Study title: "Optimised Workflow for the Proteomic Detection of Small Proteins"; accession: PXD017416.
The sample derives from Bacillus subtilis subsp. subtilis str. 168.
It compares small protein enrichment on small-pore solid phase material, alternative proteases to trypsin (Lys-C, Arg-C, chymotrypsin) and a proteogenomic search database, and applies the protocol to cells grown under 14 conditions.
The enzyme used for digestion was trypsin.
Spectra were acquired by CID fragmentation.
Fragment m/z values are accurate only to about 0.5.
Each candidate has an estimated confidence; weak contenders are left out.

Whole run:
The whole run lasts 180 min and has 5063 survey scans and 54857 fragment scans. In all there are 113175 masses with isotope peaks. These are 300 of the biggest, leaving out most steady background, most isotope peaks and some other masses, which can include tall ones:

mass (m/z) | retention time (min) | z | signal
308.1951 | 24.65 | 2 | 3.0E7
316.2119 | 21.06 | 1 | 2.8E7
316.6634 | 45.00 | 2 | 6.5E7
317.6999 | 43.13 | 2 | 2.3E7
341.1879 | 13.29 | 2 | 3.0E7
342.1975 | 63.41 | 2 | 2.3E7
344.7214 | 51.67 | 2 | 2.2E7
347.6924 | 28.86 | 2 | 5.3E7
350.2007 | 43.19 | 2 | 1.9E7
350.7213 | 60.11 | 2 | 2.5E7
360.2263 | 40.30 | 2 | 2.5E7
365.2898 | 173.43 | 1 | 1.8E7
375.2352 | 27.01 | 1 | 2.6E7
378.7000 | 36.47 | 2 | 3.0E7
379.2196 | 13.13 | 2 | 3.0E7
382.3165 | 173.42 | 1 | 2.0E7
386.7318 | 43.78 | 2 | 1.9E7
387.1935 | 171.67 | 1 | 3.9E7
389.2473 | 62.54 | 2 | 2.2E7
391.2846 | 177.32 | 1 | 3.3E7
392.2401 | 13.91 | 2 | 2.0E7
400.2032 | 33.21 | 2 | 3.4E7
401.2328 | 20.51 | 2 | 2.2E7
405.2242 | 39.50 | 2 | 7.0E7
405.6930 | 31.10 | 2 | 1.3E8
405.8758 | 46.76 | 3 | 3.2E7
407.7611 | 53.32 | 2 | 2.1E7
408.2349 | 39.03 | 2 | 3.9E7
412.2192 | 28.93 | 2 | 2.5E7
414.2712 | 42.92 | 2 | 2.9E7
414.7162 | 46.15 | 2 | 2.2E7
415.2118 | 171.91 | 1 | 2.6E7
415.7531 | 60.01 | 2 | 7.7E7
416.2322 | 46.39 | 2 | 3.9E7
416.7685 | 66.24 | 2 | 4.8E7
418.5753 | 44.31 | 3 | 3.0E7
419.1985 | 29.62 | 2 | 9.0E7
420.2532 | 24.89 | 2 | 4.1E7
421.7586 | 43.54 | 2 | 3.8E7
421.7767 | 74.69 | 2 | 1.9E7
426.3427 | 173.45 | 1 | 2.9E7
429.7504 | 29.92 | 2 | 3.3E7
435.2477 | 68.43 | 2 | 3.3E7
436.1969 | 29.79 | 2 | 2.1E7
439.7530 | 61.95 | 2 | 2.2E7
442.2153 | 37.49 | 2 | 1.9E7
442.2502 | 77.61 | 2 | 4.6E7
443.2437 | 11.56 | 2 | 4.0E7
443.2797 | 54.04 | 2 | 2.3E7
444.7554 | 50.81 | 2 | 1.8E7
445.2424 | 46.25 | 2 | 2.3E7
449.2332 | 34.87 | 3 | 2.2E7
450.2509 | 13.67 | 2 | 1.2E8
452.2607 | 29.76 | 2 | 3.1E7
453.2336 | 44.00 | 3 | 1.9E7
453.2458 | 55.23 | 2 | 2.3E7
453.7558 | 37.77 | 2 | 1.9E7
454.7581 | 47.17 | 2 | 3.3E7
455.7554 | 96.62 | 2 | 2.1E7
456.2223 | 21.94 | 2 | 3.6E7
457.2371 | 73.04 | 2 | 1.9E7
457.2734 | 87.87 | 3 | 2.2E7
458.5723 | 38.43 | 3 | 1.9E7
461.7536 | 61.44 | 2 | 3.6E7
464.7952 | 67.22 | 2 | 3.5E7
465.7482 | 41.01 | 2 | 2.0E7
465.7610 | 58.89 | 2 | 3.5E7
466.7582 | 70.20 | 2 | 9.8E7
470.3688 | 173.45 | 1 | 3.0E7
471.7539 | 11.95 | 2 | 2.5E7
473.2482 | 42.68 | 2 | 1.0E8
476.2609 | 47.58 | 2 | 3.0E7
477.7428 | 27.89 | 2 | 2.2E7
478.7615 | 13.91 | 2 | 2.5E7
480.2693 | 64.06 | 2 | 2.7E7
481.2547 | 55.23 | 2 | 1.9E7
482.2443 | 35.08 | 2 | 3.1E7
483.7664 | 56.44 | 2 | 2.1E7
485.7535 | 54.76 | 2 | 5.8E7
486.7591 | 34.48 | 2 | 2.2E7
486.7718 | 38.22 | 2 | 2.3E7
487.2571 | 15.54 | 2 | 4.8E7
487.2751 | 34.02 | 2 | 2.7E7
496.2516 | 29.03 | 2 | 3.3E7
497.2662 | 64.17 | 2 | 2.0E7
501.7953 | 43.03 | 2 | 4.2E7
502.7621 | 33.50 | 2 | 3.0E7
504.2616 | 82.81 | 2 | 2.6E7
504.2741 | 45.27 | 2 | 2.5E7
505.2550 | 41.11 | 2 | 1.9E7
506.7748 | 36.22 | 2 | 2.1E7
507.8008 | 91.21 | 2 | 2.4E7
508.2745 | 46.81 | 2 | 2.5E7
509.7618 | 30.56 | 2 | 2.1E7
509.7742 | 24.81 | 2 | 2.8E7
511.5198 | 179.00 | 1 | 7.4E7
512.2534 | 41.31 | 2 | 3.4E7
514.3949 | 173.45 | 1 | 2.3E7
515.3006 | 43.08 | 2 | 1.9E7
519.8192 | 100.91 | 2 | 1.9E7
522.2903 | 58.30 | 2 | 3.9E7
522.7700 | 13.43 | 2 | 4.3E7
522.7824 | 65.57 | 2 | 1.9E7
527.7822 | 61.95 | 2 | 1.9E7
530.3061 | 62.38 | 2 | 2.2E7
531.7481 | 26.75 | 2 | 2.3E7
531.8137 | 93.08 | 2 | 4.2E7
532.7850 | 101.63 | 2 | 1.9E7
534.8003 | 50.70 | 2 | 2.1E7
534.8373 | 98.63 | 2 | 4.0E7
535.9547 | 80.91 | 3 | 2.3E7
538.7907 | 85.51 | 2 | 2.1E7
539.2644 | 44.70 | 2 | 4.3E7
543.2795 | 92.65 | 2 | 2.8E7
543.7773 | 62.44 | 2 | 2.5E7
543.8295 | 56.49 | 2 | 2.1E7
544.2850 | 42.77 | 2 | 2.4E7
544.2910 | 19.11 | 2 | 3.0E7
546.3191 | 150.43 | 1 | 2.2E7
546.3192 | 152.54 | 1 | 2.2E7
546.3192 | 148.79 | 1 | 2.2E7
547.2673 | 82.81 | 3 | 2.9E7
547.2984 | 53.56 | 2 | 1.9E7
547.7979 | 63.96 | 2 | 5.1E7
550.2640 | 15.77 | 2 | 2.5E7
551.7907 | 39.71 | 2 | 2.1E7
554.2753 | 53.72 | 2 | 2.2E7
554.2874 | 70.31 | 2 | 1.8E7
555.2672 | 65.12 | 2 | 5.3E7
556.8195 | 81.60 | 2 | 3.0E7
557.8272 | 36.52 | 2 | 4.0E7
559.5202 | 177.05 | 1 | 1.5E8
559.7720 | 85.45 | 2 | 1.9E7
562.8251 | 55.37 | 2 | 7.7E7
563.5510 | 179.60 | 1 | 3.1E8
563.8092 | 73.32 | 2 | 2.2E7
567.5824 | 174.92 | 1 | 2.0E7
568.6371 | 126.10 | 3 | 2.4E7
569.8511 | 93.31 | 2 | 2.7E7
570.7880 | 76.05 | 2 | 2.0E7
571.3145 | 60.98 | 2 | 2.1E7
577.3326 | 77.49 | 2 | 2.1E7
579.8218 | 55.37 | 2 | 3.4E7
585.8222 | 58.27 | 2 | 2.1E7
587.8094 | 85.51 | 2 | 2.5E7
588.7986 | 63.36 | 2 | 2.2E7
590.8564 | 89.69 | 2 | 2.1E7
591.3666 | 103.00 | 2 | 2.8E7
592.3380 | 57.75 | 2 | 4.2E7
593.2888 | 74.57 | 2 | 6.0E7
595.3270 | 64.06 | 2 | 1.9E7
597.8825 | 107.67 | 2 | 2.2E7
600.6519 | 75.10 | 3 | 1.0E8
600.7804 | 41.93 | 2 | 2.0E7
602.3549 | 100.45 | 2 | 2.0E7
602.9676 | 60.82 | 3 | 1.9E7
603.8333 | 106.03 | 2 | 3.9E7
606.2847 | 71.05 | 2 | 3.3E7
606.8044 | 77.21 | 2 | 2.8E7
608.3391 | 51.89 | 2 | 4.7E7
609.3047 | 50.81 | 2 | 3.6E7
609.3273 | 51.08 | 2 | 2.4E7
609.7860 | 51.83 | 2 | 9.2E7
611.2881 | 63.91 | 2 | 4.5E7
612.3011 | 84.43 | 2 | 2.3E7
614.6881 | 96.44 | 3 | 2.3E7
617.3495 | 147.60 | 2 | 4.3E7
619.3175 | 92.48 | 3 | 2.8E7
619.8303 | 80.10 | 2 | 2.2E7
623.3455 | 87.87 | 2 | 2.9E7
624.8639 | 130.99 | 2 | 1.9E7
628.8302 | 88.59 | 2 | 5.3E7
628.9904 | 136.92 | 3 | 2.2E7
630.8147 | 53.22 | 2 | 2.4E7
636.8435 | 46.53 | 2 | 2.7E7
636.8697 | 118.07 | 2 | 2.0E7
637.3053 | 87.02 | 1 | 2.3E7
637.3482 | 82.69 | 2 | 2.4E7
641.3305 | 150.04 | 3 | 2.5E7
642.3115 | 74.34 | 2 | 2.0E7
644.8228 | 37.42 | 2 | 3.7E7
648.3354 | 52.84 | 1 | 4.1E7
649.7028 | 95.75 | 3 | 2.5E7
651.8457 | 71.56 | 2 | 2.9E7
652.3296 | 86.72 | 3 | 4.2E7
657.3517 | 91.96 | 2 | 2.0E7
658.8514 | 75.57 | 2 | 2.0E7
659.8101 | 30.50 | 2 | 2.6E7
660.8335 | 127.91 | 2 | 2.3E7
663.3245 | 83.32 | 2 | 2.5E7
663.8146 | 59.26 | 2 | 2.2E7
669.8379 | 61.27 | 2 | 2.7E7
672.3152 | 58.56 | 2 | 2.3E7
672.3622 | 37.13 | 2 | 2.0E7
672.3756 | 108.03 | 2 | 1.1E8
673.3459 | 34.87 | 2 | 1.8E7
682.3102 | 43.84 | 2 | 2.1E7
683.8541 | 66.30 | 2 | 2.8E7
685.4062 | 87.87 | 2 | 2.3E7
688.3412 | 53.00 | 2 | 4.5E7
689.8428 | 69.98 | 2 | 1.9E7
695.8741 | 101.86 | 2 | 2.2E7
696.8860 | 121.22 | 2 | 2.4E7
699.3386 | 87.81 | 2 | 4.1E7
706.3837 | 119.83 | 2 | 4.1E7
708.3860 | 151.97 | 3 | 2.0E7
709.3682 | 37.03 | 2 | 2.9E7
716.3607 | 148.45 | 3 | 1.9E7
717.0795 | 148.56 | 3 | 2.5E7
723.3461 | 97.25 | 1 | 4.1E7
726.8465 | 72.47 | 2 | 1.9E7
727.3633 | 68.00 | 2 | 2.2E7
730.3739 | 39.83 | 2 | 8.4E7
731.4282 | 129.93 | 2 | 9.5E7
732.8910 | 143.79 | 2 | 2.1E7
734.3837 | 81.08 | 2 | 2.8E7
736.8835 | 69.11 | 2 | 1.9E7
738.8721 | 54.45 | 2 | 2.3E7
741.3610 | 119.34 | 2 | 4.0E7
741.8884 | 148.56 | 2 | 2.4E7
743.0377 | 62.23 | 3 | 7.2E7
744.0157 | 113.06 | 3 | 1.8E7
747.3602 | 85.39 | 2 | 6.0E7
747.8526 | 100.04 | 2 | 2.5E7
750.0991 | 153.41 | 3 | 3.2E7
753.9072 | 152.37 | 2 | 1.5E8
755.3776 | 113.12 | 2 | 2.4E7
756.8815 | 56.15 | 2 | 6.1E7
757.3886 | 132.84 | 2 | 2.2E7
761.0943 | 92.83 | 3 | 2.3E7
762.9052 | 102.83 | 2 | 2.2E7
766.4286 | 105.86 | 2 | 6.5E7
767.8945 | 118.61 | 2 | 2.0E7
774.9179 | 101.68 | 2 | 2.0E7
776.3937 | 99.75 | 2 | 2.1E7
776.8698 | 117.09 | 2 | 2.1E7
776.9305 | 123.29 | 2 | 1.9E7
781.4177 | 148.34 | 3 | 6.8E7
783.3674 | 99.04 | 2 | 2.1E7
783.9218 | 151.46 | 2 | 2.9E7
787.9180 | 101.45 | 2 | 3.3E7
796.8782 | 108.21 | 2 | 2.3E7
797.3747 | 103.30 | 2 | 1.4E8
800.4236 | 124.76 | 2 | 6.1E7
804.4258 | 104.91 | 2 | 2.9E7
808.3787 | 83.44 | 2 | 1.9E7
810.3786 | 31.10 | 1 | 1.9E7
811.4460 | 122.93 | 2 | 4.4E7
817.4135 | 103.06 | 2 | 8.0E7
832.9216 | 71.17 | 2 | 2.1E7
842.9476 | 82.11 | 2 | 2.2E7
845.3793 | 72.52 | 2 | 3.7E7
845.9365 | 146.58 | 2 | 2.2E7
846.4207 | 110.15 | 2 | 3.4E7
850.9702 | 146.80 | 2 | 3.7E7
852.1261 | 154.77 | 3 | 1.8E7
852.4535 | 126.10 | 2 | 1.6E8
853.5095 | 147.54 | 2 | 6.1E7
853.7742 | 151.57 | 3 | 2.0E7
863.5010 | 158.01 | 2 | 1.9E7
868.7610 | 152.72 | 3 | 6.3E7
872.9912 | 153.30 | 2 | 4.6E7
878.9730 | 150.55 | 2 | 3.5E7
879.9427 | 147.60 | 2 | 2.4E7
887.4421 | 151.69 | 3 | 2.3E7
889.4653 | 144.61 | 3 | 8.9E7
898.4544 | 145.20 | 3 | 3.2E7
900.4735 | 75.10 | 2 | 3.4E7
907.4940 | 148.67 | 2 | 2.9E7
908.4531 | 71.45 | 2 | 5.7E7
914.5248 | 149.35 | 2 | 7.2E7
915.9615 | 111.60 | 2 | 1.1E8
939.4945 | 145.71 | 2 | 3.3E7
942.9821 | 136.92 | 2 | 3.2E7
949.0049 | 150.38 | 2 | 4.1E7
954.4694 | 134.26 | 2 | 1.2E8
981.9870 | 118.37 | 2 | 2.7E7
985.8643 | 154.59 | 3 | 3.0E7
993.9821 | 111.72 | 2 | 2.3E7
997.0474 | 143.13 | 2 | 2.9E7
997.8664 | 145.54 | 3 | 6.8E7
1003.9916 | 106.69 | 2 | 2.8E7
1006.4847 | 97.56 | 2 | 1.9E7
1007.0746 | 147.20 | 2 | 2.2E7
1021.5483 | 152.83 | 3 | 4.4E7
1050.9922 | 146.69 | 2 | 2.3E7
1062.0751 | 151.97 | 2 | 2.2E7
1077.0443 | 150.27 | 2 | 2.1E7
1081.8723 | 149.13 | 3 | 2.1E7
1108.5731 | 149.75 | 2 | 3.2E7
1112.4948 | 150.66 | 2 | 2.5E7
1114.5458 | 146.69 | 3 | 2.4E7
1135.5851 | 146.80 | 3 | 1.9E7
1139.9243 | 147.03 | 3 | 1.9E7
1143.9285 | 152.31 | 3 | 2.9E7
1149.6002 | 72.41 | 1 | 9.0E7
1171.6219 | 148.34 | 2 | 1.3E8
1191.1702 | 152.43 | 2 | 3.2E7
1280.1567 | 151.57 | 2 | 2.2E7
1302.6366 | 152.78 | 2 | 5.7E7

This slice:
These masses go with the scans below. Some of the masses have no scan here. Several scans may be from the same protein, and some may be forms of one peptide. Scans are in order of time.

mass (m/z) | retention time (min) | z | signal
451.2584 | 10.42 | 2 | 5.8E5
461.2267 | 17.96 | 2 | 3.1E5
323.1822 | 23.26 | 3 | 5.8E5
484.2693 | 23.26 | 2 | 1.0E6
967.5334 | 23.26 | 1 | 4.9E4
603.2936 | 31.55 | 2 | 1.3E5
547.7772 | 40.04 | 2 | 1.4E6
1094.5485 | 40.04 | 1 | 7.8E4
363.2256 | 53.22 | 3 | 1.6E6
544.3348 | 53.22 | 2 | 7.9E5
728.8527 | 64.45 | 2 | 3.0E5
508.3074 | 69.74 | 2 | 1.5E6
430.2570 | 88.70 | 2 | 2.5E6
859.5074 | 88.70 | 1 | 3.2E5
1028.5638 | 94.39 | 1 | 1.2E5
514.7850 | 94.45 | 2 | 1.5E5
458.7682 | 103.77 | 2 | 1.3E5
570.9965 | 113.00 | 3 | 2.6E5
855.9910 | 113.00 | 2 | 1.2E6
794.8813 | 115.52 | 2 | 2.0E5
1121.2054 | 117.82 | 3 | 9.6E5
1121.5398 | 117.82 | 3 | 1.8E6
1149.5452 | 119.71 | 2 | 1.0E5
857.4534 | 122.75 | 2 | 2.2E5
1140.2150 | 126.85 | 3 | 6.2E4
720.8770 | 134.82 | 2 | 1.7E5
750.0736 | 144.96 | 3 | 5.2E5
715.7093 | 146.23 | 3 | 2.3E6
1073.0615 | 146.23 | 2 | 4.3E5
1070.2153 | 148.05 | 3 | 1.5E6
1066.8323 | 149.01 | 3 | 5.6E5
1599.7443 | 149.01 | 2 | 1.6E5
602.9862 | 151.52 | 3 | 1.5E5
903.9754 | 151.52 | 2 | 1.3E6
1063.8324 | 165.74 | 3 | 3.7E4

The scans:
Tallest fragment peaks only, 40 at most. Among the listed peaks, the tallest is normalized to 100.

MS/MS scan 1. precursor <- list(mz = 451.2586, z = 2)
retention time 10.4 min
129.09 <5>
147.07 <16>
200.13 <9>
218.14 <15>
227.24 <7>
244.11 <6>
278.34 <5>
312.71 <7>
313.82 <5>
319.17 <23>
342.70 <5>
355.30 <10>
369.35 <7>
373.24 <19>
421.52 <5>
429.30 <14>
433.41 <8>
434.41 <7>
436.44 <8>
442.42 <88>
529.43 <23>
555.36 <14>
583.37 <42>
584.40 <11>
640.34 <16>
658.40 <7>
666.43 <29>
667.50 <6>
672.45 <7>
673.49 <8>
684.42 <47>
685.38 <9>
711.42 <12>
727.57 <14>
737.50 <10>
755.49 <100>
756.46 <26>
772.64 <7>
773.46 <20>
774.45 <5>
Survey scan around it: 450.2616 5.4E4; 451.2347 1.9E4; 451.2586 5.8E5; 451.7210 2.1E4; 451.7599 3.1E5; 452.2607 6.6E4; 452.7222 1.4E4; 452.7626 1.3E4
Top hit: ENERLLK 0.80; else SREPITAK 0.10
The fragments do not clearly separate these candidates.
Protein: Winged helix-turn-helix transcriptional regulator (J5227_07715, A0A8I1WCB4), if the peptide is right
Marked peaks (best match): 147.07: y1, 658.40: y5, 772.64: y6, 244.11: b2, 755.49: b6, 129.09: y1-H2O, 227.24: b2-NH3, 737.50: b6-H2O, 355.30: y3-H2O or b3-H2O, 373.24: b3 or y3, 529.43: y4 or b4, 442.42: parent-H2O^2, 756.46: b6 M+1

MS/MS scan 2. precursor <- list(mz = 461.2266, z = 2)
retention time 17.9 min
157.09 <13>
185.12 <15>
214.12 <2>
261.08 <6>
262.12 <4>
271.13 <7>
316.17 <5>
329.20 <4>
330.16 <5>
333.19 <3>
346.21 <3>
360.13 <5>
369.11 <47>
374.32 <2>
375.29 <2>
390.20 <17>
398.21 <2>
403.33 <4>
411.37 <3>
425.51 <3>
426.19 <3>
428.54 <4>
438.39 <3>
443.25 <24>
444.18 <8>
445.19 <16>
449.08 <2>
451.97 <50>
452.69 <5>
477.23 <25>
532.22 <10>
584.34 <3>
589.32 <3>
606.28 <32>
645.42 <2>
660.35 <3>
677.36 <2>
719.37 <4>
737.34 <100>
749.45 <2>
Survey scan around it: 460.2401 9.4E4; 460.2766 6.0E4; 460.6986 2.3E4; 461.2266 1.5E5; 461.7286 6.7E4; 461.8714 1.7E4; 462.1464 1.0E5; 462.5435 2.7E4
Top hit: AIMESGASR 0.99
Protein: Para-nitrobenzyl esterase (pnbA, P37967)
Marked peaks: 262.12: y2, 333.19: y3, 390.20: y4, 477.23: y5, 606.28: y6, 737.34: y7, 369.11: y7^2, 185.12: b2, 445.19: b4, 532.22: b5, 660.35: b7, 157.09: a2 or y1-H2O, 451.97: parent-H2O^2

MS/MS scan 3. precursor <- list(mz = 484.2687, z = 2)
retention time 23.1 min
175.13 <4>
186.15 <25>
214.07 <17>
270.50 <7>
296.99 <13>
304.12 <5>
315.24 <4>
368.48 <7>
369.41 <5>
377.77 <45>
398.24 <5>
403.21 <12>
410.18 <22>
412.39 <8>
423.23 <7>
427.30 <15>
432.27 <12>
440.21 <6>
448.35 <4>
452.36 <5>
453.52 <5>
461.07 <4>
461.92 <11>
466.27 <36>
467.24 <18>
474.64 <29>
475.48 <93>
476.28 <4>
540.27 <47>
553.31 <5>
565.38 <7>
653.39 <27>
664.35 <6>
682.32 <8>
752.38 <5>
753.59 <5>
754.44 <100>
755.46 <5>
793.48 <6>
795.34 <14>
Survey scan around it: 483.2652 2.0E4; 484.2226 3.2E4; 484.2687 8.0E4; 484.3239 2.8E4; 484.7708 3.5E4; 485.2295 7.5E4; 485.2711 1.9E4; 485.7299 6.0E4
Top hit: NVTIHVER 0.99
Protein: Pantothenate synthetase (panC, P52998)
Marked peaks: 175.13: y1, 304.12: y2, 403.21: y3, 540.27: y4, 653.39: y5, 754.44: y6, 377.77: y6^2, 427.30: y7^2, 214.07: b2, 315.24: b3, 565.38: b5, 664.35: b6, 793.48: b7, 296.99: b3-H2O, 410.18: b4-H2O, 186.15: a2, 475.48: parent-H2O^2, 755.46: y6 M+1

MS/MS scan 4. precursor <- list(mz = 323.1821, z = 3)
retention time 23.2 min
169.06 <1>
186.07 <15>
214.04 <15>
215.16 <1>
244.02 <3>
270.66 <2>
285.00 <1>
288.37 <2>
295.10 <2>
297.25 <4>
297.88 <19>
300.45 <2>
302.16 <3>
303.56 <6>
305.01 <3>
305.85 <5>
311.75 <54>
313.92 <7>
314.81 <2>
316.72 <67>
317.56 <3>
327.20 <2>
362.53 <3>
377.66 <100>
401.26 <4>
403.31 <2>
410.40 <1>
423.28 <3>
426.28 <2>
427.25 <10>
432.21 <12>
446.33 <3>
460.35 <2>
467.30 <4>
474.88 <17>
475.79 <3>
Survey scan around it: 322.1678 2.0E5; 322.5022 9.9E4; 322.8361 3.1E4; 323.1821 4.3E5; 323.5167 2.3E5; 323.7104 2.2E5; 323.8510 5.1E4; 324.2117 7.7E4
The same neutral mass as scan 3, in a different charge state and at about the same time. Shared peaks include that scan's b2, y6^2 and y7^2.
Top hit: NVTIHVER 0.98
Protein: Pantothenate synthetase (panC, P52998)
Marked peaks: 270.66: y4^2, 377.66: y6^2, 427.25: y7^2, 214.04: b2, 297.25: b3-H2O, 186.07: a2

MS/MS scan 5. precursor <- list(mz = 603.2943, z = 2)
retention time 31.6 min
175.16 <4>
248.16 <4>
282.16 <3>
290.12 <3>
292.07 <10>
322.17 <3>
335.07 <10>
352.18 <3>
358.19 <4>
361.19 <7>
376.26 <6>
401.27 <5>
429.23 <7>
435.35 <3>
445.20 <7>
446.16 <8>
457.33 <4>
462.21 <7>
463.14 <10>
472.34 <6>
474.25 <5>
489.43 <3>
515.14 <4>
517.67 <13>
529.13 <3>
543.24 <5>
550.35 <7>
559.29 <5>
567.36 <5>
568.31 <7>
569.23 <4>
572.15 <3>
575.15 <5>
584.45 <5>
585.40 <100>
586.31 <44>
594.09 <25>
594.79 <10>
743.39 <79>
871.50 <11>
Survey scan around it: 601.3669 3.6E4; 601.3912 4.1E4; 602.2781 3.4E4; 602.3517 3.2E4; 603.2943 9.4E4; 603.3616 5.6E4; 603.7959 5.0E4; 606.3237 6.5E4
Top hit: GNYQPEQLEK 0.90
Protein: Na(+)/H(+) antiporter subunit A (mrpA, Q9K2S2)
Marked peaks: 743.39: y6, 871.50: y7, 517.67: y8^2, 335.07: b3, 463.14: b4, 445.20: b4-H2O, 446.16: b4-NH3, 543.24: b5-NH3, 594.09: parent-H2O^2

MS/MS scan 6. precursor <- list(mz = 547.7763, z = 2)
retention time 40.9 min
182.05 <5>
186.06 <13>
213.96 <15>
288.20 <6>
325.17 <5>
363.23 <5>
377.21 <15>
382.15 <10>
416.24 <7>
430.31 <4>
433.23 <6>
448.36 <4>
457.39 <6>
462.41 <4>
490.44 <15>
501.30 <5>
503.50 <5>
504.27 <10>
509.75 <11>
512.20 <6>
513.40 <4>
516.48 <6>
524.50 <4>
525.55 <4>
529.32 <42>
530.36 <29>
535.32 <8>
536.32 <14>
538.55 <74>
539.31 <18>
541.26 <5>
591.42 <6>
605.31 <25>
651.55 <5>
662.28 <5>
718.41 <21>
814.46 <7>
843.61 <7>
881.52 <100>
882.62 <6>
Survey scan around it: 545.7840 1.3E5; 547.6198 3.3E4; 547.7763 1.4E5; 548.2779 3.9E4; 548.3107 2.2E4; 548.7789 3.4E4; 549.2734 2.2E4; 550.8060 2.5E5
Top hit: NVYLTAEER 0.99
Protein: Pantothenate synthetase (panC, P52998)
Marked peaks: 433.23: y3, 504.27: y4, 605.31: y5, 718.41: y6, 881.52: y7, 213.96: b2, 377.21: b3, 490.44: b4, 591.42: b5, 662.28: b6, 416.24: y3-NH3, 186.06: a2, 538.55: parent-H2O^2, 882.62: y7 M+1

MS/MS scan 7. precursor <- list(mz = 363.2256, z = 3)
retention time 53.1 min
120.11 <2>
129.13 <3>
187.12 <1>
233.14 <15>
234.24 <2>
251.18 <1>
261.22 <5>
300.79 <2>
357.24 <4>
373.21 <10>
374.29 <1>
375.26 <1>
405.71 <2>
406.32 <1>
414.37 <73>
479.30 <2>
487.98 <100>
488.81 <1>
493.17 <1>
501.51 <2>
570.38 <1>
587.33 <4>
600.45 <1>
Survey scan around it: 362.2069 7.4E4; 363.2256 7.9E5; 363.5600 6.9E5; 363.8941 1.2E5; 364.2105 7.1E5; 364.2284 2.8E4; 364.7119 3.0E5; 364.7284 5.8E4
Top hit: LFNLVKPTR 0.99
Protein: Pantothenate synthetase (panC, P52998)
Marked peaks: 373.21: y3, 501.51: y4, 600.45: y5, 300.79: y5^2, 414.37: y7^2, 487.98: y8^2, 261.22: b2, 587.33: b5, 233.14: a2, 374.29: y3 M+1

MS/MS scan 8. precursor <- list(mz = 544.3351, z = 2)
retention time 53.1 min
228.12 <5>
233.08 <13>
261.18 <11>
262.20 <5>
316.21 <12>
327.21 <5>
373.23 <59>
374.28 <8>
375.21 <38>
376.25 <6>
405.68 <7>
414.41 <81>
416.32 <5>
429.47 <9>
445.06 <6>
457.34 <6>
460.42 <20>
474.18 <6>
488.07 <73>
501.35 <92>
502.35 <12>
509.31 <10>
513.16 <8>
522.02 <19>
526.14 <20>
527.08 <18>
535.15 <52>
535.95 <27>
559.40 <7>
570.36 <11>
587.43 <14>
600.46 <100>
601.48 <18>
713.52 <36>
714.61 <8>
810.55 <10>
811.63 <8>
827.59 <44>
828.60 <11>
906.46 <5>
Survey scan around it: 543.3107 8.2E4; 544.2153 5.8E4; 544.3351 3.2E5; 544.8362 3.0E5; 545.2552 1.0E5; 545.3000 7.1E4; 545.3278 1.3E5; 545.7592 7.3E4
The same neutral mass as scan 7, in a different charge state and at about the same time. Shared peaks include scan 7's b2, b5, y3, y4, y5, y7^2 and y8^2.
Top hit: LFNLVKPTR 0.99
Protein: Pantothenate synthetase (panC, P52998)
Marked peaks: 373.23: y3, 501.35: y4, 600.46: y5, 713.52: y6, 827.59: y7, 414.41: y7^2, 488.07: y8^2, 261.18: b2, 375.21: b3, 587.43: b5, 457.34: b8^2, 810.55: y7-NH3, 570.36: b5-NH3, 233.08: a2, 559.40: a5, 535.15: parent-H2O^2, 374.28: y3 M+1, 376.25: b3 M+1, 502.35: y4 M+1, 601.48: y5 M+1, 714.61: y6 M+1, 828.60: y7 M+1

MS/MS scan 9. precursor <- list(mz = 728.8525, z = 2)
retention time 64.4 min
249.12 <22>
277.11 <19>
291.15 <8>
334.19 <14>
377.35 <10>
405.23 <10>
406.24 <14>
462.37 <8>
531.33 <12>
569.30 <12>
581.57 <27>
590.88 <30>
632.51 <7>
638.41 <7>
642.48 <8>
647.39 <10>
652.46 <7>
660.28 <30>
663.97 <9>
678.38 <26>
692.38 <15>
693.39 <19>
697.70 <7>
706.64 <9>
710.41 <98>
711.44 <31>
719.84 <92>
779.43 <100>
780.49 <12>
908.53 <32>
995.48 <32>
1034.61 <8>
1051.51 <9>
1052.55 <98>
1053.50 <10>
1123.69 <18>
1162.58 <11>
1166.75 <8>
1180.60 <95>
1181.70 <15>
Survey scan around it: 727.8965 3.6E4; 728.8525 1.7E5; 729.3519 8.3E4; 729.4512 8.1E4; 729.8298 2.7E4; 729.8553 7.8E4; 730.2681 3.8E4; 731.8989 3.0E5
Top hit: YLGAGSEPLYDGSK 0.99
Protein: Para-nitrobenzyl esterase (pnbA, P37967)
Marked peaks: 291.15: y3, 406.24: y4, 569.30: y5, 779.43: y7, 908.53: y8, 995.48: y9, 1052.55: y10, 1123.69: y11, 1180.60: y12, 590.88: y12^2, 647.39: y13^2, 277.11: b2, 334.19: b3, 405.23: b4, 462.37: b5, 678.38: b7, 1051.51: b10, 1166.75: b11, 1162.58: y12-H2O, 638.41: y13-H2O^2, 531.33: b6-H2O, 660.28: b7-H2O, 249.12: a2, 377.35: a4, 719.84: parent-H2O^2, 780.49: y7 M+1, 1053.50: y10 M+1, 1181.70: y12 M+1

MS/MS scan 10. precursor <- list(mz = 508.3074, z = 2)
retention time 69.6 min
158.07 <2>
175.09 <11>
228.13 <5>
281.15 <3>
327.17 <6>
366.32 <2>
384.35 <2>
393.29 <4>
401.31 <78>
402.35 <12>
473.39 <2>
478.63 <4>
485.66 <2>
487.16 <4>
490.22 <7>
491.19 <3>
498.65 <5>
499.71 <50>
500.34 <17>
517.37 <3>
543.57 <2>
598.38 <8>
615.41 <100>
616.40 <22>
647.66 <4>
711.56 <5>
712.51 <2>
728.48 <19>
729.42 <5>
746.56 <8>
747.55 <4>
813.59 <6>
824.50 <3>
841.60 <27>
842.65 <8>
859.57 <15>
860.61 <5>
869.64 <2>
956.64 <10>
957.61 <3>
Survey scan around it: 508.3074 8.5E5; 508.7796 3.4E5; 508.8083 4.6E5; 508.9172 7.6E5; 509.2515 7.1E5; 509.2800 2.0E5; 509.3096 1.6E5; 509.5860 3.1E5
Top hit: RLVMDLIR 0.99
Protein: Large ribosomal subunit protein uL22 (rplV, P42060)
Marked peaks: 175.09: y1, 401.31: y3, 746.56: y6, 859.57: y7, 500.34: b4, 615.41: b5, 728.48: b6, 841.60: b7, 158.07: y1-NH3, 384.35: y3-NH3, 598.38: b5-NH3, 711.56: b6-NH3, 824.50: b7-NH3, 813.59: a7, 499.71: parent-H2O^2, 402.35: y3 M+1, 616.40: b5 M+1, 712.51: b6-NH3 M+1, 747.55: y6 M+1, 842.65: b7 M+1, 860.61: y7 M+1

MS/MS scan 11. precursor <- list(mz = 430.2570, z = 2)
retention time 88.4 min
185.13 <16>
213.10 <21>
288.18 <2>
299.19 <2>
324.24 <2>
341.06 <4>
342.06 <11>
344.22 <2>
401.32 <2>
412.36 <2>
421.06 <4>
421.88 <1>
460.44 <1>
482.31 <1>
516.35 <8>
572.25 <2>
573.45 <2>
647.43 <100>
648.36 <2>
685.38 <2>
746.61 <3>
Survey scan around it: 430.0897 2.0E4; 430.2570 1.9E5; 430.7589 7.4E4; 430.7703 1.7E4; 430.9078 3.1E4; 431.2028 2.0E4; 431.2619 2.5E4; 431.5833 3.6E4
Against scan 10, this peptide measures about 156.10 Da lighter. The peaks in common include scan 10's y3 and y6. Shifted by that mass: that scan's b4 to 344.22 (b3 here), b7 to 685.38 (b6 here).
Top hit: LVMDLIR 0.99
Protein: Large ribosomal subunit protein uL22 (rplV, P42060)
Marked peaks: 288.18: y2, 401.32: y3, 516.35: y4, 647.43: y5, 746.61: y6, 213.10: b2, 344.22: b3, 685.38: b6, 185.13: a2, 648.36: y5 M+1

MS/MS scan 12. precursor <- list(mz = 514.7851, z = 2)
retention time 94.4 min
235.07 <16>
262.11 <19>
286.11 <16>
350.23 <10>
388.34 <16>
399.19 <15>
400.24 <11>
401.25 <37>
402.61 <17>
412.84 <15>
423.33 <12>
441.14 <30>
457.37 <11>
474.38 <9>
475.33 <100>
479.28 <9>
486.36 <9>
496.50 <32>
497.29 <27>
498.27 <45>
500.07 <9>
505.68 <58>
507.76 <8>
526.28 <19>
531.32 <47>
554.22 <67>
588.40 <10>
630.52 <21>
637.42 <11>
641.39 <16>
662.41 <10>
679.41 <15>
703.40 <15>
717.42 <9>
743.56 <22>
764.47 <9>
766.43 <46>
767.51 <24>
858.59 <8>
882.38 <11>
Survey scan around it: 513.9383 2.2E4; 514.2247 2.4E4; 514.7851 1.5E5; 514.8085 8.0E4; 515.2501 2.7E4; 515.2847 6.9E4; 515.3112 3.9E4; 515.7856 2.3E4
Top hit: (-17.03)-QITDISQLK 0.99
Protein: Pantothenate synthetase (panC, P52998)
Marked peaks: 388.34: y3, 475.33: y4, 588.40: y5, 703.40: y6, 441.14: b4, 554.22: b5, 641.39: b6, 882.38: b8, 457.37: y4-H2O, 423.33: b4-H2O, 505.68: parent-H2O^2

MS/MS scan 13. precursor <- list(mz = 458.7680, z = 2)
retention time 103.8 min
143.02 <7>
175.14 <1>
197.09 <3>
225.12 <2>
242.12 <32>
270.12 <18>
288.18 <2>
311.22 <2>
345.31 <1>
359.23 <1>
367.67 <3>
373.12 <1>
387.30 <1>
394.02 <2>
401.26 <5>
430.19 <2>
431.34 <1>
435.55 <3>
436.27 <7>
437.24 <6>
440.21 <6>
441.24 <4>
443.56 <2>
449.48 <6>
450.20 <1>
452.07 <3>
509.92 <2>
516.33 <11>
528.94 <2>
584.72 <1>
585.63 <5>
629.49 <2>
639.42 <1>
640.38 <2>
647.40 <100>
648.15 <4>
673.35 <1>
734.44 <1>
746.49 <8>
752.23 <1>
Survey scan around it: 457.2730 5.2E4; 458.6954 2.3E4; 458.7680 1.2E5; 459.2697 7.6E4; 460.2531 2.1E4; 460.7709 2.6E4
Relative to scan 11, the neutral mass is about 57.02 Da heavier. The peaks in common include scan 11's y5 and y6. Shifted by that mass: that scan's b2 to 270.12.
Top hit: (+57.02)-LVMDLIR 0.85
Protein: Large ribosomal subunit protein uL22 (rplV, P42060)
Marked peaks: 175.14: y1, 647.40: y5, 746.49: y6, 270.12: b2, 143.02: a1, 242.12: a2, 516.33: y4 or b4

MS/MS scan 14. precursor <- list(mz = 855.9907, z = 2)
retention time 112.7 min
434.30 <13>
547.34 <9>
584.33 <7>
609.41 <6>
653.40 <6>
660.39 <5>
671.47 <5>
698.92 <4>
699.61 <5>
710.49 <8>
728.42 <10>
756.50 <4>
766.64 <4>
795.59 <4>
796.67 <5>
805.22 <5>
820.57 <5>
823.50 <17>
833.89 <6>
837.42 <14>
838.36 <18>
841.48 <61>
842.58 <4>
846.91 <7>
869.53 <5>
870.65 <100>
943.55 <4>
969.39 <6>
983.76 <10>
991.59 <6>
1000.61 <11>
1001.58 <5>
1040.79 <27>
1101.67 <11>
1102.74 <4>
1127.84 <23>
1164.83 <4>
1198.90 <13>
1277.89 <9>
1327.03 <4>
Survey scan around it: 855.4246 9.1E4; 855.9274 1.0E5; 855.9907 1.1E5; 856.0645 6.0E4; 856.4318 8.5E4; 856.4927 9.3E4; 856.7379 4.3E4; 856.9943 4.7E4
Top hit: AIAEGAASGIPLLIGTTR 0.99
Protein: Para-nitrobenzyl esterase (pnbA, P37967)
Marked peaks: 434.30: y4, 547.34: y5, 660.39: y6, 870.65: y8, 983.76: y9, 1040.79: y10, 1127.84: y11, 1198.90: y12, 1327.03: y14, 820.57: y17^2, 584.33: b7, 671.47: b8, 728.42: b9, 841.48: b10, 1164.83: b13, 1277.89: b14, 756.50: y7-NH3, 653.40: b8-H2O, 710.49: b9-H2O, 823.50: b10-H2O, 842.58: b10 M+1

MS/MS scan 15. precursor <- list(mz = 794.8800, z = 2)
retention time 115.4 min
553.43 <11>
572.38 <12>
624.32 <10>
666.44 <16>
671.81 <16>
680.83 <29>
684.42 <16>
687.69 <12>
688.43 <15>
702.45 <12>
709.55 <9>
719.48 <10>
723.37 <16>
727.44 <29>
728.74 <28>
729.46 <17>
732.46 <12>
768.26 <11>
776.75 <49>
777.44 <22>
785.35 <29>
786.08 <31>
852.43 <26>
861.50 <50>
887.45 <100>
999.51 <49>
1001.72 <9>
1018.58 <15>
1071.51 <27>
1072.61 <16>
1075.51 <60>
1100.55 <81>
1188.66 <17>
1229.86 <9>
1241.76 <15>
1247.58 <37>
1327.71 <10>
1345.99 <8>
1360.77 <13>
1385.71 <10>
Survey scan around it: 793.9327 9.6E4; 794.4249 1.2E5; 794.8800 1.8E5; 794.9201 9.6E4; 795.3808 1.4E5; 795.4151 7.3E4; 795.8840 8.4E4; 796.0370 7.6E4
Top hit: EVLFTFENEEFGK 0.99
Protein: UPF0473 protein YrzB (yrzB, O34828)
Marked peaks: 723.37: y6, 852.43: y7, 999.51: y8, 1100.55: y9, 1247.58: y10, 624.32: y10^2, 1360.77: y11, 680.83: y11^2, 1385.71: b11, 572.38: b5-H2O, 719.48: b6-H2O, 786.08: parent-H2O^2

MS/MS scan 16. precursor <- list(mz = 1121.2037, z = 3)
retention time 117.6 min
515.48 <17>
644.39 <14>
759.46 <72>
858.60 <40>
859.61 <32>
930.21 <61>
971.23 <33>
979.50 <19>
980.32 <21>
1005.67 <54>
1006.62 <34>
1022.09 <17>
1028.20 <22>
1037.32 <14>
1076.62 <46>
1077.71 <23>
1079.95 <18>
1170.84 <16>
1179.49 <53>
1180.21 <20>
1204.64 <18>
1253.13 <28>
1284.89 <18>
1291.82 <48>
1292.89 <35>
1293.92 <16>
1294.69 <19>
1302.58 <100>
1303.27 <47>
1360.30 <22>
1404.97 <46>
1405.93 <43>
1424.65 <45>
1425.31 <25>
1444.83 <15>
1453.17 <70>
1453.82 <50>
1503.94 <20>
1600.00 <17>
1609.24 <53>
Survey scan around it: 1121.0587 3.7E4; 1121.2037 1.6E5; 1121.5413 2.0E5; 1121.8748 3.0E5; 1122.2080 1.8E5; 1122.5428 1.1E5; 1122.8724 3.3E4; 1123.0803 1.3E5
Top hit: SAIANAEHNYEMDANNLVISQAFVDEGPTLK 0.90
Protein: Large ribosomal subunit protein uL22 (rplV, P42060)
Marked peaks: 515.48: y5, 644.39: y6, 759.46: y7, 858.60: y8, 1005.67: y9, 1076.62: y10, 1204.64: y11, 1291.82: y12, 1404.97: y13, 1503.94: y14, 1284.89: y23^2, 930.21: b17^2, 979.50: b18^2, 1079.95: b20^2, 1179.49: b22^2, 1302.58: b24^2, 1600.00: y15-NH3 or b30-NH3^2, 1006.62: y9 M+1, 1077.71: y10 M+1, 1292.89: y12 M+1, 1405.93: y13 M+1

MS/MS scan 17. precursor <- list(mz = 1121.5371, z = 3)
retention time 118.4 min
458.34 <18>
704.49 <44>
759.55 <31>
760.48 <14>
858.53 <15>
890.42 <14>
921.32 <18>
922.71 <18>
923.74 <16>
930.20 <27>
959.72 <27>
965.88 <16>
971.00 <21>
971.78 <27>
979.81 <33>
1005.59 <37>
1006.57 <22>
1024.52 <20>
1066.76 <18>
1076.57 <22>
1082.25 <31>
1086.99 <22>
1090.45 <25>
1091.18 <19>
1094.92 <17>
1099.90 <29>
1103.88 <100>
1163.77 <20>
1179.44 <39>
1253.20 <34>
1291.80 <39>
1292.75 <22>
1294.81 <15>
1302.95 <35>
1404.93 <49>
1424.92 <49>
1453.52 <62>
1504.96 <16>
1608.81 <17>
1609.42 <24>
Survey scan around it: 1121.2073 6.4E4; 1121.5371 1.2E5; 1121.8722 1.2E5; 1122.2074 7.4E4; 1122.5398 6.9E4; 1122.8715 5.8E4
Top hit: SAIANAEHNYEMDAN(+0.98)NLVISQAFVDEGPTLK 0.30; else SAIANAEHNYEMDANN(+0.98)LVISQAFVDEGPTLK 0.30; else SAIANAEHN(+0.98)YEMDANNLVISQAFVDEGPTLK 0.10; else SAIAN(+0.98)AEHNYEMDANNLVISQAFVDEGPTLK 0.10
Same sequence; the site is what is uncertain.
Protein: Large ribosomal subunit protein uL22 (rplV, P42060)
Marked peaks (best match): 458.34: y4, 759.55: y7, 858.53: y8, 1005.59: y9, 1076.57: y10, 1291.80: y12, 1404.93: y13, 1082.25: y20^2, 979.81: b18^2, 1179.44: b22^2, 1253.20: b23^2, 1302.95: b24^2, 1424.92: b26^2, 1453.52: b27^2, 1608.81: b30^2, 890.42: b9-H2O, 971.00: b18-H2O^2, 760.48: y7 M+1, 1006.57: y9 M+1, 1292.75: y12 M+1

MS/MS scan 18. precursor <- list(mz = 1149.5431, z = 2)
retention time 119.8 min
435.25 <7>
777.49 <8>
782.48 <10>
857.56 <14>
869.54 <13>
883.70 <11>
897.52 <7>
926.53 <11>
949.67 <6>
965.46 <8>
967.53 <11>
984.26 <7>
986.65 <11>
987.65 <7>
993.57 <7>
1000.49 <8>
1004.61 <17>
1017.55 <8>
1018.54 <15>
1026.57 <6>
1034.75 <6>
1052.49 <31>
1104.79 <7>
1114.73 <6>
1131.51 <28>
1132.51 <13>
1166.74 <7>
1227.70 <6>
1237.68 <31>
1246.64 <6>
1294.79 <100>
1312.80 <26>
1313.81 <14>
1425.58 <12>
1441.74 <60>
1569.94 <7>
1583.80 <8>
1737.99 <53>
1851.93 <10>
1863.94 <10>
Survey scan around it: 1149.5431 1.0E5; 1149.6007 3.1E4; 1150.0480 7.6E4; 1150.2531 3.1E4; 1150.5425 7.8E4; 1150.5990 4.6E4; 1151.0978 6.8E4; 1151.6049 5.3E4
Top hit: SIFVNPAQFGPNEDFEAYPR 0.99
Protein: Pantothenate synthetase (panC, P52998)
Marked peaks: 435.25: y3, 782.48: y6, 897.52: y7, 1026.57: y8, 1237.68: y10, 1294.79: y11, 1441.74: y12, 1569.94: y13, 1737.99: y15, 869.54: y15^2, 1851.93: y16, 926.53: y16^2, 857.56: b8, 1004.61: b9, 1863.94: b17, 986.65: b9-H2O

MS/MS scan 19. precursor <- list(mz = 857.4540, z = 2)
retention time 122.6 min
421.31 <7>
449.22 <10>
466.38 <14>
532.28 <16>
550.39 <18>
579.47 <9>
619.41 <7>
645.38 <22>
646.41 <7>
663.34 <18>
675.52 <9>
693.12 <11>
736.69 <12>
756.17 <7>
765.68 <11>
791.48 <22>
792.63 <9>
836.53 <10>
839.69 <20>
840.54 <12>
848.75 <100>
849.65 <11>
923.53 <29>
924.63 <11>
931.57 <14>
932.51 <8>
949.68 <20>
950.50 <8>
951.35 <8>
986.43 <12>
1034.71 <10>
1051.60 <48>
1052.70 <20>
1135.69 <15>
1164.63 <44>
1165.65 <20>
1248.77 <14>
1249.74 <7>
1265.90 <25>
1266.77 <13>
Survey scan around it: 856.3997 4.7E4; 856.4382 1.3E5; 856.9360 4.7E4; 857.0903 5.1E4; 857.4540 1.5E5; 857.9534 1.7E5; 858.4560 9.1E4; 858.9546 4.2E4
Top hit: (-17.03)-QLSHTIQSAWITFAK 0.99
Protein: Para-nitrobenzyl esterase (pnbA, P37967)
Marked peaks: 466.38: y4, 579.47: y5, 765.68: y6, 836.53: y7, 923.53: y8, 1051.60: y9, 1164.63: y10, 1265.90: y11, 449.22: b4, 550.39: b5, 663.34: b6, 791.48: b7, 949.68: b9, 1135.69: b10, 1248.77: b11, 675.52: b12^2, 1034.71: y9-NH3, 532.28: b5-H2O, 645.38: b6-H2O, 931.57: b9-H2O, 421.31: a4, 848.75: parent-H2O^2, 792.63: b7 M+1, 924.63: y8 M+1, 950.50: b9 M+1, 1052.70: y9 M+1, 1165.65: y10 M+1, 1249.74: b11 M+1, 1266.77: y11 M+1

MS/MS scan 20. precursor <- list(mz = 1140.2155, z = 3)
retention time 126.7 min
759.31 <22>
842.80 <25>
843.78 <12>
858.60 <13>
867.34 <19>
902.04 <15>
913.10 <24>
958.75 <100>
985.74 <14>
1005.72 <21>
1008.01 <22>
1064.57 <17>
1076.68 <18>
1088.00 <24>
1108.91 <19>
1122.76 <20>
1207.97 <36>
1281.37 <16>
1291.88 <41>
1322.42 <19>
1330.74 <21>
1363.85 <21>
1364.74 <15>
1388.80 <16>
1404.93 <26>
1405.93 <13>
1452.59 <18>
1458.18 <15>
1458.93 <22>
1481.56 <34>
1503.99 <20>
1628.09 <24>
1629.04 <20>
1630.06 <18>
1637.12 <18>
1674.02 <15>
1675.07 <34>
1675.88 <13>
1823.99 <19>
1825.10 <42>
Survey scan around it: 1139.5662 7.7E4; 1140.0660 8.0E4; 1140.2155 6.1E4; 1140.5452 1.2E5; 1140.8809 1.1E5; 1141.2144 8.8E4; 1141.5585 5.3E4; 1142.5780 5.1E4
Top hit: unidentified

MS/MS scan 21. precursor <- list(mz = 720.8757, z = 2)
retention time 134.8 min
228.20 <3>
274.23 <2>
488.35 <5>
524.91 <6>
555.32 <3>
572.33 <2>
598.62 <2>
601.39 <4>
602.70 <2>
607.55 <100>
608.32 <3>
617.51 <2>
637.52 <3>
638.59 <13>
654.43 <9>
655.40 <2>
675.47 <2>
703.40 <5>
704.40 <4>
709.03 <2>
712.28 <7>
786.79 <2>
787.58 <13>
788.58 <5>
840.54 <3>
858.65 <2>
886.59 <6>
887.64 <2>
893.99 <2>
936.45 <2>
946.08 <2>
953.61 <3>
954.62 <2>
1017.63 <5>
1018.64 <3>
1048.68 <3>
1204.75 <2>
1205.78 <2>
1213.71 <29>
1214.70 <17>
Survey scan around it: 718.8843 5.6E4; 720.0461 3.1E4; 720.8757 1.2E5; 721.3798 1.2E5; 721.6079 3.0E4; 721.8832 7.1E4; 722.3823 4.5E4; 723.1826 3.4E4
Top hit: NLPVMVWIHGGAF 0.99
Protein: Para-nitrobenzyl esterase (pnbA, P37967)
Marked peaks: 488.35: y5, 601.39: y6, 787.58: y7, 886.59: y8, 1017.63: y9, 1213.71: y11, 607.55: y11^2, 228.20: b2, 555.32: b5, 654.43: b6, 840.54: b7, 953.61: b8, 1204.75: b11, 638.59: b12^2, 637.52: b6-NH3, 655.40: b6 M+1, 788.58: y7 M+1, 887.64: y8 M+1, 954.62: b8 M+1, 1018.64: y9 M+1, 1214.70: y11 M+1

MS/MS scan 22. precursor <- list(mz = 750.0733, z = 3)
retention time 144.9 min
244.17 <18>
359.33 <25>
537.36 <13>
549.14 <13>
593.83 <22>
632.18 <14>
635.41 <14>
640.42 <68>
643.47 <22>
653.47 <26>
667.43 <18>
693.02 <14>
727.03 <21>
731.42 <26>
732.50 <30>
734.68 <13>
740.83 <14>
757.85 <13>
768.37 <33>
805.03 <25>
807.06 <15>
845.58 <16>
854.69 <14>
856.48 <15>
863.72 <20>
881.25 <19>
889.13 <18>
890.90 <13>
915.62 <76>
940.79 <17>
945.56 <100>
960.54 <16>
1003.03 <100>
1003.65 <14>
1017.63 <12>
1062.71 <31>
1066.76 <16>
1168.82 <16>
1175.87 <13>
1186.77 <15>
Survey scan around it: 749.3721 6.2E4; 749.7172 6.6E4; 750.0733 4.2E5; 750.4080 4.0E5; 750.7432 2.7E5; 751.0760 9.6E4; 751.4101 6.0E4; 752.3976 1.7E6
Top hit: IAEKENIFQLFFQPALDPK 0.99
Protein: Para-nitrobenzyl esterase (pnbA, P37967)
Marked peaks: 244.17: y2, 359.33: y3, 640.42: y6, 768.37: y7, 915.62: y8, 1062.71: y9, 1175.87: y10, 537.36: b9^2, 1186.77: b10, 593.83: b10^2, 740.83: b12^2, 805.03: b13^2, 889.13: b15^2, 1003.03: b17^2, 643.47: y11-H2O^2, 667.43: b11^2 or b6-H2O, 945.56: b8 or b16^2

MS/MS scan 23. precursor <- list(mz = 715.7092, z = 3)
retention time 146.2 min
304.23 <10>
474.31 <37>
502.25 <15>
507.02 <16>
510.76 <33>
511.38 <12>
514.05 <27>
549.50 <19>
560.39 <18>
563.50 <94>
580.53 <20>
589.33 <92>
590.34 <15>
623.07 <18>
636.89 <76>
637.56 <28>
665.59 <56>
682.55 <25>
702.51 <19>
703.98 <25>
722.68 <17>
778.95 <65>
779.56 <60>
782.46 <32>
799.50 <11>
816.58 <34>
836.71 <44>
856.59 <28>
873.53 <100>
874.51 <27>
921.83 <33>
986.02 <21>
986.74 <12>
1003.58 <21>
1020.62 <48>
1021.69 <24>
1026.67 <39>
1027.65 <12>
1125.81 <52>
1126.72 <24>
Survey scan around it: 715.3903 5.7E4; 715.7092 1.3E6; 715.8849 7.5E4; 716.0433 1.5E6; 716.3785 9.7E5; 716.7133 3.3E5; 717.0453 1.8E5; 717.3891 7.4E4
Top hit: AFHALELPFVFGNLDGLER 0.99
Protein: Para-nitrobenzyl esterase (pnbA, P37967)
Marked peaks: 304.23: y2, 474.31: y4, 589.33: y5, 702.51: y6, 816.58: y7, 873.53: y8, 1020.62: y9, 510.76: y9^2, 560.39: y10^2, 682.55: y12^2, 782.46: b7, 1026.67: b9, 514.05: b9^2, 1125.81: b10, 563.50: b10^2, 636.89: b11^2, 665.59: b12^2, 722.68: b13^2, 778.95: b14^2, 836.71: b15^2, 921.83: b17^2, 986.02: b18^2, 799.50: y7-NH3, 1003.58: y9-NH3, 590.34: y5 M+1, 874.51: y8 M+1, 1021.69: y9 M+1, 1027.65: b9 M+1, 1126.72: b10 M+1

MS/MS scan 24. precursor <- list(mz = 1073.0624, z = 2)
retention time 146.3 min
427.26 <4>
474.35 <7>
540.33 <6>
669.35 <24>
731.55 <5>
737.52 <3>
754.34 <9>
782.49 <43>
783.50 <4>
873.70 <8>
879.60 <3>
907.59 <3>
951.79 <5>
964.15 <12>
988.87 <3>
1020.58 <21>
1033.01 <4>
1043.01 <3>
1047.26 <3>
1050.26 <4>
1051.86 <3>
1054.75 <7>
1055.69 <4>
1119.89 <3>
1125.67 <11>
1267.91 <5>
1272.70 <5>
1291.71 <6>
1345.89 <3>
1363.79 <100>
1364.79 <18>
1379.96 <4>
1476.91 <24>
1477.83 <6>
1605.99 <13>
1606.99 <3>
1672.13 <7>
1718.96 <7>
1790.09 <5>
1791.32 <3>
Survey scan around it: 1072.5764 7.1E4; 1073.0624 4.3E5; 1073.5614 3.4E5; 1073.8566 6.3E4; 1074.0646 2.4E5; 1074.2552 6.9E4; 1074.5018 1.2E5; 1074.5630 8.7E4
The same neutral mass as scan 23, in a different charge state and at about the same time. The peaks in common include that scan's b7, b10, y4, y8 and y9.
Top hit: AFHALELPFVFGNLDGLER 0.99
Protein: Para-nitrobenzyl esterase (pnbA, P37967)
Marked peaks: 474.35: y4, 873.70: y8, 1020.58: y9, 1363.79: y12, 1476.91: y13, 1605.99: y14, 1718.96: y15, 1790.09: y16, 964.15: y17^2, 427.26: b4, 540.33: b5, 669.35: b6, 782.49: b7, 879.60: b8, 1125.67: b10, 1272.70: b11, 1345.89: y12-H2O, 783.50: b7 M+1, 1364.79: y12 M+1, 1477.83: y13 M+1, 1606.99: y14 M+1

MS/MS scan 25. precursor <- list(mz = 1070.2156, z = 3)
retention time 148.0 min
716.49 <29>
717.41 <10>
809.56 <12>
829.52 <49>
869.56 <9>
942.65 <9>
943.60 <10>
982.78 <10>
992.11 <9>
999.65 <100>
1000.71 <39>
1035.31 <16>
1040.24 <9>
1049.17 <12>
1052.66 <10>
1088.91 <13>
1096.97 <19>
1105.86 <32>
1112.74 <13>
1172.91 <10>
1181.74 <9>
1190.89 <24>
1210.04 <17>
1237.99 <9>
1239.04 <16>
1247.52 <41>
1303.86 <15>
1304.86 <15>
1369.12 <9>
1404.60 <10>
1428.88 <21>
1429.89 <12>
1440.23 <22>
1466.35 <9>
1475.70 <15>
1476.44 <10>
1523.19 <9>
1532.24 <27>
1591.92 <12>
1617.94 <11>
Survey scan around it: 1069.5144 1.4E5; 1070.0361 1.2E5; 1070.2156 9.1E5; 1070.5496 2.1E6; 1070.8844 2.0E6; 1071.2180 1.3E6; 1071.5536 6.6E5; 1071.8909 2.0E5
Top hit: LGPFGFLHLSSFNEAYSDNLGLLDQAAALK 0.99
Protein: Para-nitrobenzyl esterase (pnbA, P37967)
Marked peaks: 716.49: y7, 829.52: y8, 942.65: y9, 999.65: y10, 1112.74: y11, 1428.88: y14, 1591.92: y15, 869.56: b8, 1303.86: b12, 1617.94: b15, 809.56: b15^2, 992.11: b18^2, 1049.17: b19^2, 1105.86: b20^2, 1190.89: b22^2, 1247.52: b23^2, 1304.86: b24^2, 1404.60: b26^2, 1475.70: b28^2, 1532.24: b29^2, 1040.24: b19-H2O^2, 1181.74: b22-H2O^2, 1466.35: b28-H2O^2, 1369.12: b25^2 or y25^2, 717.41: y7 M+1, 1000.71: y10 M+1, 1429.89: y14 M+1

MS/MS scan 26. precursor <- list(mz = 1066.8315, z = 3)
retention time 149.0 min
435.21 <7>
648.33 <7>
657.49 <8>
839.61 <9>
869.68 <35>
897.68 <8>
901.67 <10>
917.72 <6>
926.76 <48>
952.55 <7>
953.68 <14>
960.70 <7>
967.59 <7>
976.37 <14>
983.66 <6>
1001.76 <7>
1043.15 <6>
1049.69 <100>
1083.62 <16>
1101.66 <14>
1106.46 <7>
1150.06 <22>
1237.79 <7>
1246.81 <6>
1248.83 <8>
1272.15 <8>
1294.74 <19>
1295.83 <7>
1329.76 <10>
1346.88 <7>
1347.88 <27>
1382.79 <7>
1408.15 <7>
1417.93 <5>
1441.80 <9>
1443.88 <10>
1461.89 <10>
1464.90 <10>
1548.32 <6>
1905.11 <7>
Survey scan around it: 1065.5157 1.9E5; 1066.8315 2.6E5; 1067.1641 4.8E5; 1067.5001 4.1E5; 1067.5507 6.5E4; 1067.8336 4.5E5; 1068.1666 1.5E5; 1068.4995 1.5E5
Against scan 18, the neutral mass is about 900.40 Da heavier. The peaks in common include that scan's y7, y10, y11, y12, y15^2 and y16^2. Moved by the same mass: that scan's b9 to 1905.11 (b17 here).
Top hit: QENDAVIMSIFVNPAQFGPNEDFEAYPR 0.90
Protein: Pantothenate synthetase (panC, P52998)
Marked peaks: 897.68: y7, 1237.79: y10, 1294.74: y11, 1441.80: y12, 869.68: y15^2, 926.76: y16^2, 976.37: y17^2, 1049.69: y18^2, 1106.46: y19^2, 657.49: b6, 901.67: b8, 1101.66: b10, 1248.83: b11, 1347.88: b12, 1461.89: b13, 1905.11: b17, 1382.79: b25^2, 917.72: y16-H2O^2, 1083.62: b10-H2O, 1329.76: b12-H2O, 1443.88: b13-H2O, 960.70: a9, 1295.83: y11 M+1

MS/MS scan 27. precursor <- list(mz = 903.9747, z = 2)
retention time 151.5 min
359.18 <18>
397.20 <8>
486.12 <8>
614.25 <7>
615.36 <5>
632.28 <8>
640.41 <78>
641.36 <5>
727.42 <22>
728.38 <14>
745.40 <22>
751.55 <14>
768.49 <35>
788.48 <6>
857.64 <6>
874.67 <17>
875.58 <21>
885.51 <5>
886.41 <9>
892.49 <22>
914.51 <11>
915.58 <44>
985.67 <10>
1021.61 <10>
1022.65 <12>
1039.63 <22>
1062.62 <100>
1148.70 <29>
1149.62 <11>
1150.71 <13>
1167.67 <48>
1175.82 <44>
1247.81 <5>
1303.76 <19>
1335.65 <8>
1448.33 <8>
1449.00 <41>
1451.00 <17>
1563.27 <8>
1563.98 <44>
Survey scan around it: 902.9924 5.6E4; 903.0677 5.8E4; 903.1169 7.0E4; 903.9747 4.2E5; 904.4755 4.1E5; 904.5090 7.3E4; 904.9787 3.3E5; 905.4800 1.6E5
Relative to scan 22, this peptide measures about 441.26 Da lighter. Recurring here: that scan's y3, y6, y7, y8, y9 and y10. Shifted by that mass: that scan's b10 to 745.40 (b6 here).
Top hit: ENIFQLFFQPALDPK 0.99
Protein: Para-nitrobenzyl esterase (pnbA, P37967)
Marked peaks: 359.18: y3, 640.41: y6, 768.49: y7, 915.58: y8, 1062.62: y9, 1175.82: y10, 1303.76: y11, 1451.00: y12, 1563.98: y13, 632.28: b5, 745.40: b6, 892.49: b7, 1039.63: b8, 1167.67: b9, 1335.65: b11, 1449.00: b12, 751.55: y7-NH3, 614.25: b5-H2O, 727.42: b6-H2O, 874.67: b7-H2O, 875.58: b7-NH3, 1021.61: b8-H2O, 1022.65: b8-NH3, 1150.71: b9-NH3, 1247.81: b10-NH3, 641.36: y6 M+1

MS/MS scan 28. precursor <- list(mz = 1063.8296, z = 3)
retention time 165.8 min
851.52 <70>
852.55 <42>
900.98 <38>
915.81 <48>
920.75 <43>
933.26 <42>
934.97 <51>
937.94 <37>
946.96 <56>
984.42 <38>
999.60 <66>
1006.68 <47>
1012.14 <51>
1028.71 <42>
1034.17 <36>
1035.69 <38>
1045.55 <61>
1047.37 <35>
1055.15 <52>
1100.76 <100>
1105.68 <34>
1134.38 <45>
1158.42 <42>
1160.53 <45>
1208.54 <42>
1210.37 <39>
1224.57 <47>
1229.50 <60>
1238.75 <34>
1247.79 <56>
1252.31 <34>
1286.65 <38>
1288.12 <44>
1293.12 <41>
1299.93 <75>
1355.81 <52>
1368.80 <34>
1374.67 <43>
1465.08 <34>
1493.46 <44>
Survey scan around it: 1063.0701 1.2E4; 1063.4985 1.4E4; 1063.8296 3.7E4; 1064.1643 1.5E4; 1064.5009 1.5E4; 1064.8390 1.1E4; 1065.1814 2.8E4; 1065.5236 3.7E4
Top hit: NITIVDDQGNEQLC(+57.02)EVLFTFENEEFGK at M+1 0.30; else NITIVDDQGN(+0.98)EQLC(+57.02)EVLFTFENEEFGK 0.10; else N(+0.98)ITIVDDQGNEQLC(+57.02)EVLFTFENEEFGK 0.05; else NITIVDDQGNEQ(+0.98)LC(+57.02)EVLFTFENEEFGK 0.05
Protein: UPF0473 protein YrzB (yrzB, O34828), if the peptide is right
Marked peaks (best match): 999.60: y8, 1100.76: y9, 1247.79: y10, 1493.46: b25^2

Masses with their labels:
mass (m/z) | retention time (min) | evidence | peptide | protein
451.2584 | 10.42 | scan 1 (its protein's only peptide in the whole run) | ENERLLK (uncertain) | Winged helix-turn-helix transcriptional regulator (A0A8I1WCB4), if the peptide is right (rests on one peptide)
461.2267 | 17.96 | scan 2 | AIMESGASR | pnbA
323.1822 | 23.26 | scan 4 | NVTIHVER | panC
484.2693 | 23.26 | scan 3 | NVTIHVER | panC
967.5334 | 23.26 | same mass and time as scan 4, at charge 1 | NVTIHVER | panC
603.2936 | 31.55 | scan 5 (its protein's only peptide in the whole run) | GNYQPEQLEK | mrpA (rests on one peptide)
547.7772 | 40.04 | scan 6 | NVYLTAEER | panC
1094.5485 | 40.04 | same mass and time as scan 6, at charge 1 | NVYLTAEER | panC
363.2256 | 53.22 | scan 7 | LFNLVKPTR | panC
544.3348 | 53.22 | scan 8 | LFNLVKPTR | panC
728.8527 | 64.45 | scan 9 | YLGAGSEPLYDGSK | pnbA
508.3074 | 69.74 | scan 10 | RLVMDLIR | rplV
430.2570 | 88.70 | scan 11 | LVMDLIR | rplV
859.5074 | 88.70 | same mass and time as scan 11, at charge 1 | LVMDLIR | rplV
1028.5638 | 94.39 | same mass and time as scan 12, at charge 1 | (-17.03)-QITDISQLK | panC
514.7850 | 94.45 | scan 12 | (-17.03)-QITDISQLK | panC
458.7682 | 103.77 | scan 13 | (+57.02)-LVMDLIR | rplV
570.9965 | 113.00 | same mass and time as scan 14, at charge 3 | AIAEGAASGIPLLIGTTR | pnbA
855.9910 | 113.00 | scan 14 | AIAEGAASGIPLLIGTTR | pnbA
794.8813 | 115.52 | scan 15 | EVLFTFENEEFGK | yrzB
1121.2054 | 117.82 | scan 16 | SAIANAEHNYEMDANNLVISQAFVDEGPTLK | rplV
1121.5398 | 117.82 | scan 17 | SAIANAEHNYEMDAN(+0.98)NLVISQAFVDEGPTLK (site uncertain) | rplV
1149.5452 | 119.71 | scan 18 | SIFVNPAQFGPNEDFEAYPR | panC
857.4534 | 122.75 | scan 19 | (-17.03)-QLSHTIQSAWITFAK | pnbA
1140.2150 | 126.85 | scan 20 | unknown | -
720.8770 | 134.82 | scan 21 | NLPVMVWIHGGAF | pnbA
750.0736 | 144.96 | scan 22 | IAEKENIFQLFFQPALDPK | pnbA
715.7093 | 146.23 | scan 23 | AFHALELPFVFGNLDGLER | pnbA
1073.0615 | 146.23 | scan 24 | AFHALELPFVFGNLDGLER | pnbA
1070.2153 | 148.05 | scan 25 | LGPFGFLHLSSFNEAYSDNLGLLDQAAALK | pnbA
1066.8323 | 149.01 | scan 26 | QENDAVIMSIFVNPAQFGPNEDFEAYPR | panC
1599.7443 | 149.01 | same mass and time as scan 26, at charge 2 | QENDAVIMSIFVNPAQFGPNEDFEAYPR | panC
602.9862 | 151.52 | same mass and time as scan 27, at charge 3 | ENIFQLFFQPALDPK | pnbA
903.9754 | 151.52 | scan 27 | ENIFQLFFQPALDPK | pnbA
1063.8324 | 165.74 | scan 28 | NITIVDDQGNEQLC(+57.02)EVLFTFENEEFGK at M+1 (only a guess) | yrzB, if the peptide is right

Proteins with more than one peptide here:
- Scans 2, 9, 14, 19, 21, 22, 23, 24, 25 and 27: 9 peptides of Para-nitrobenzyl esterase (pnbA, P37967). These scans cover residues 96-122, 138-167, 211-219, 264-282, 291-308, 397-415 and 427-441 of its 489 residues.
- Scans 3, 4, 6, 7, 8, 12, 18 and 26: 6 peptides of Pantothenate synthetase (panC, P52998). These scans cover residues 3-11, 46-73, 104-111, 135-143 and 188-196 of its 286 residues.
- Scans 10, 11, 13, 16 and 17: 3 peptides of Large ribosomal subunit protein uL22 (rplV, P42060). These scans cover residues 18-25 and 53-83 of its 113 residues.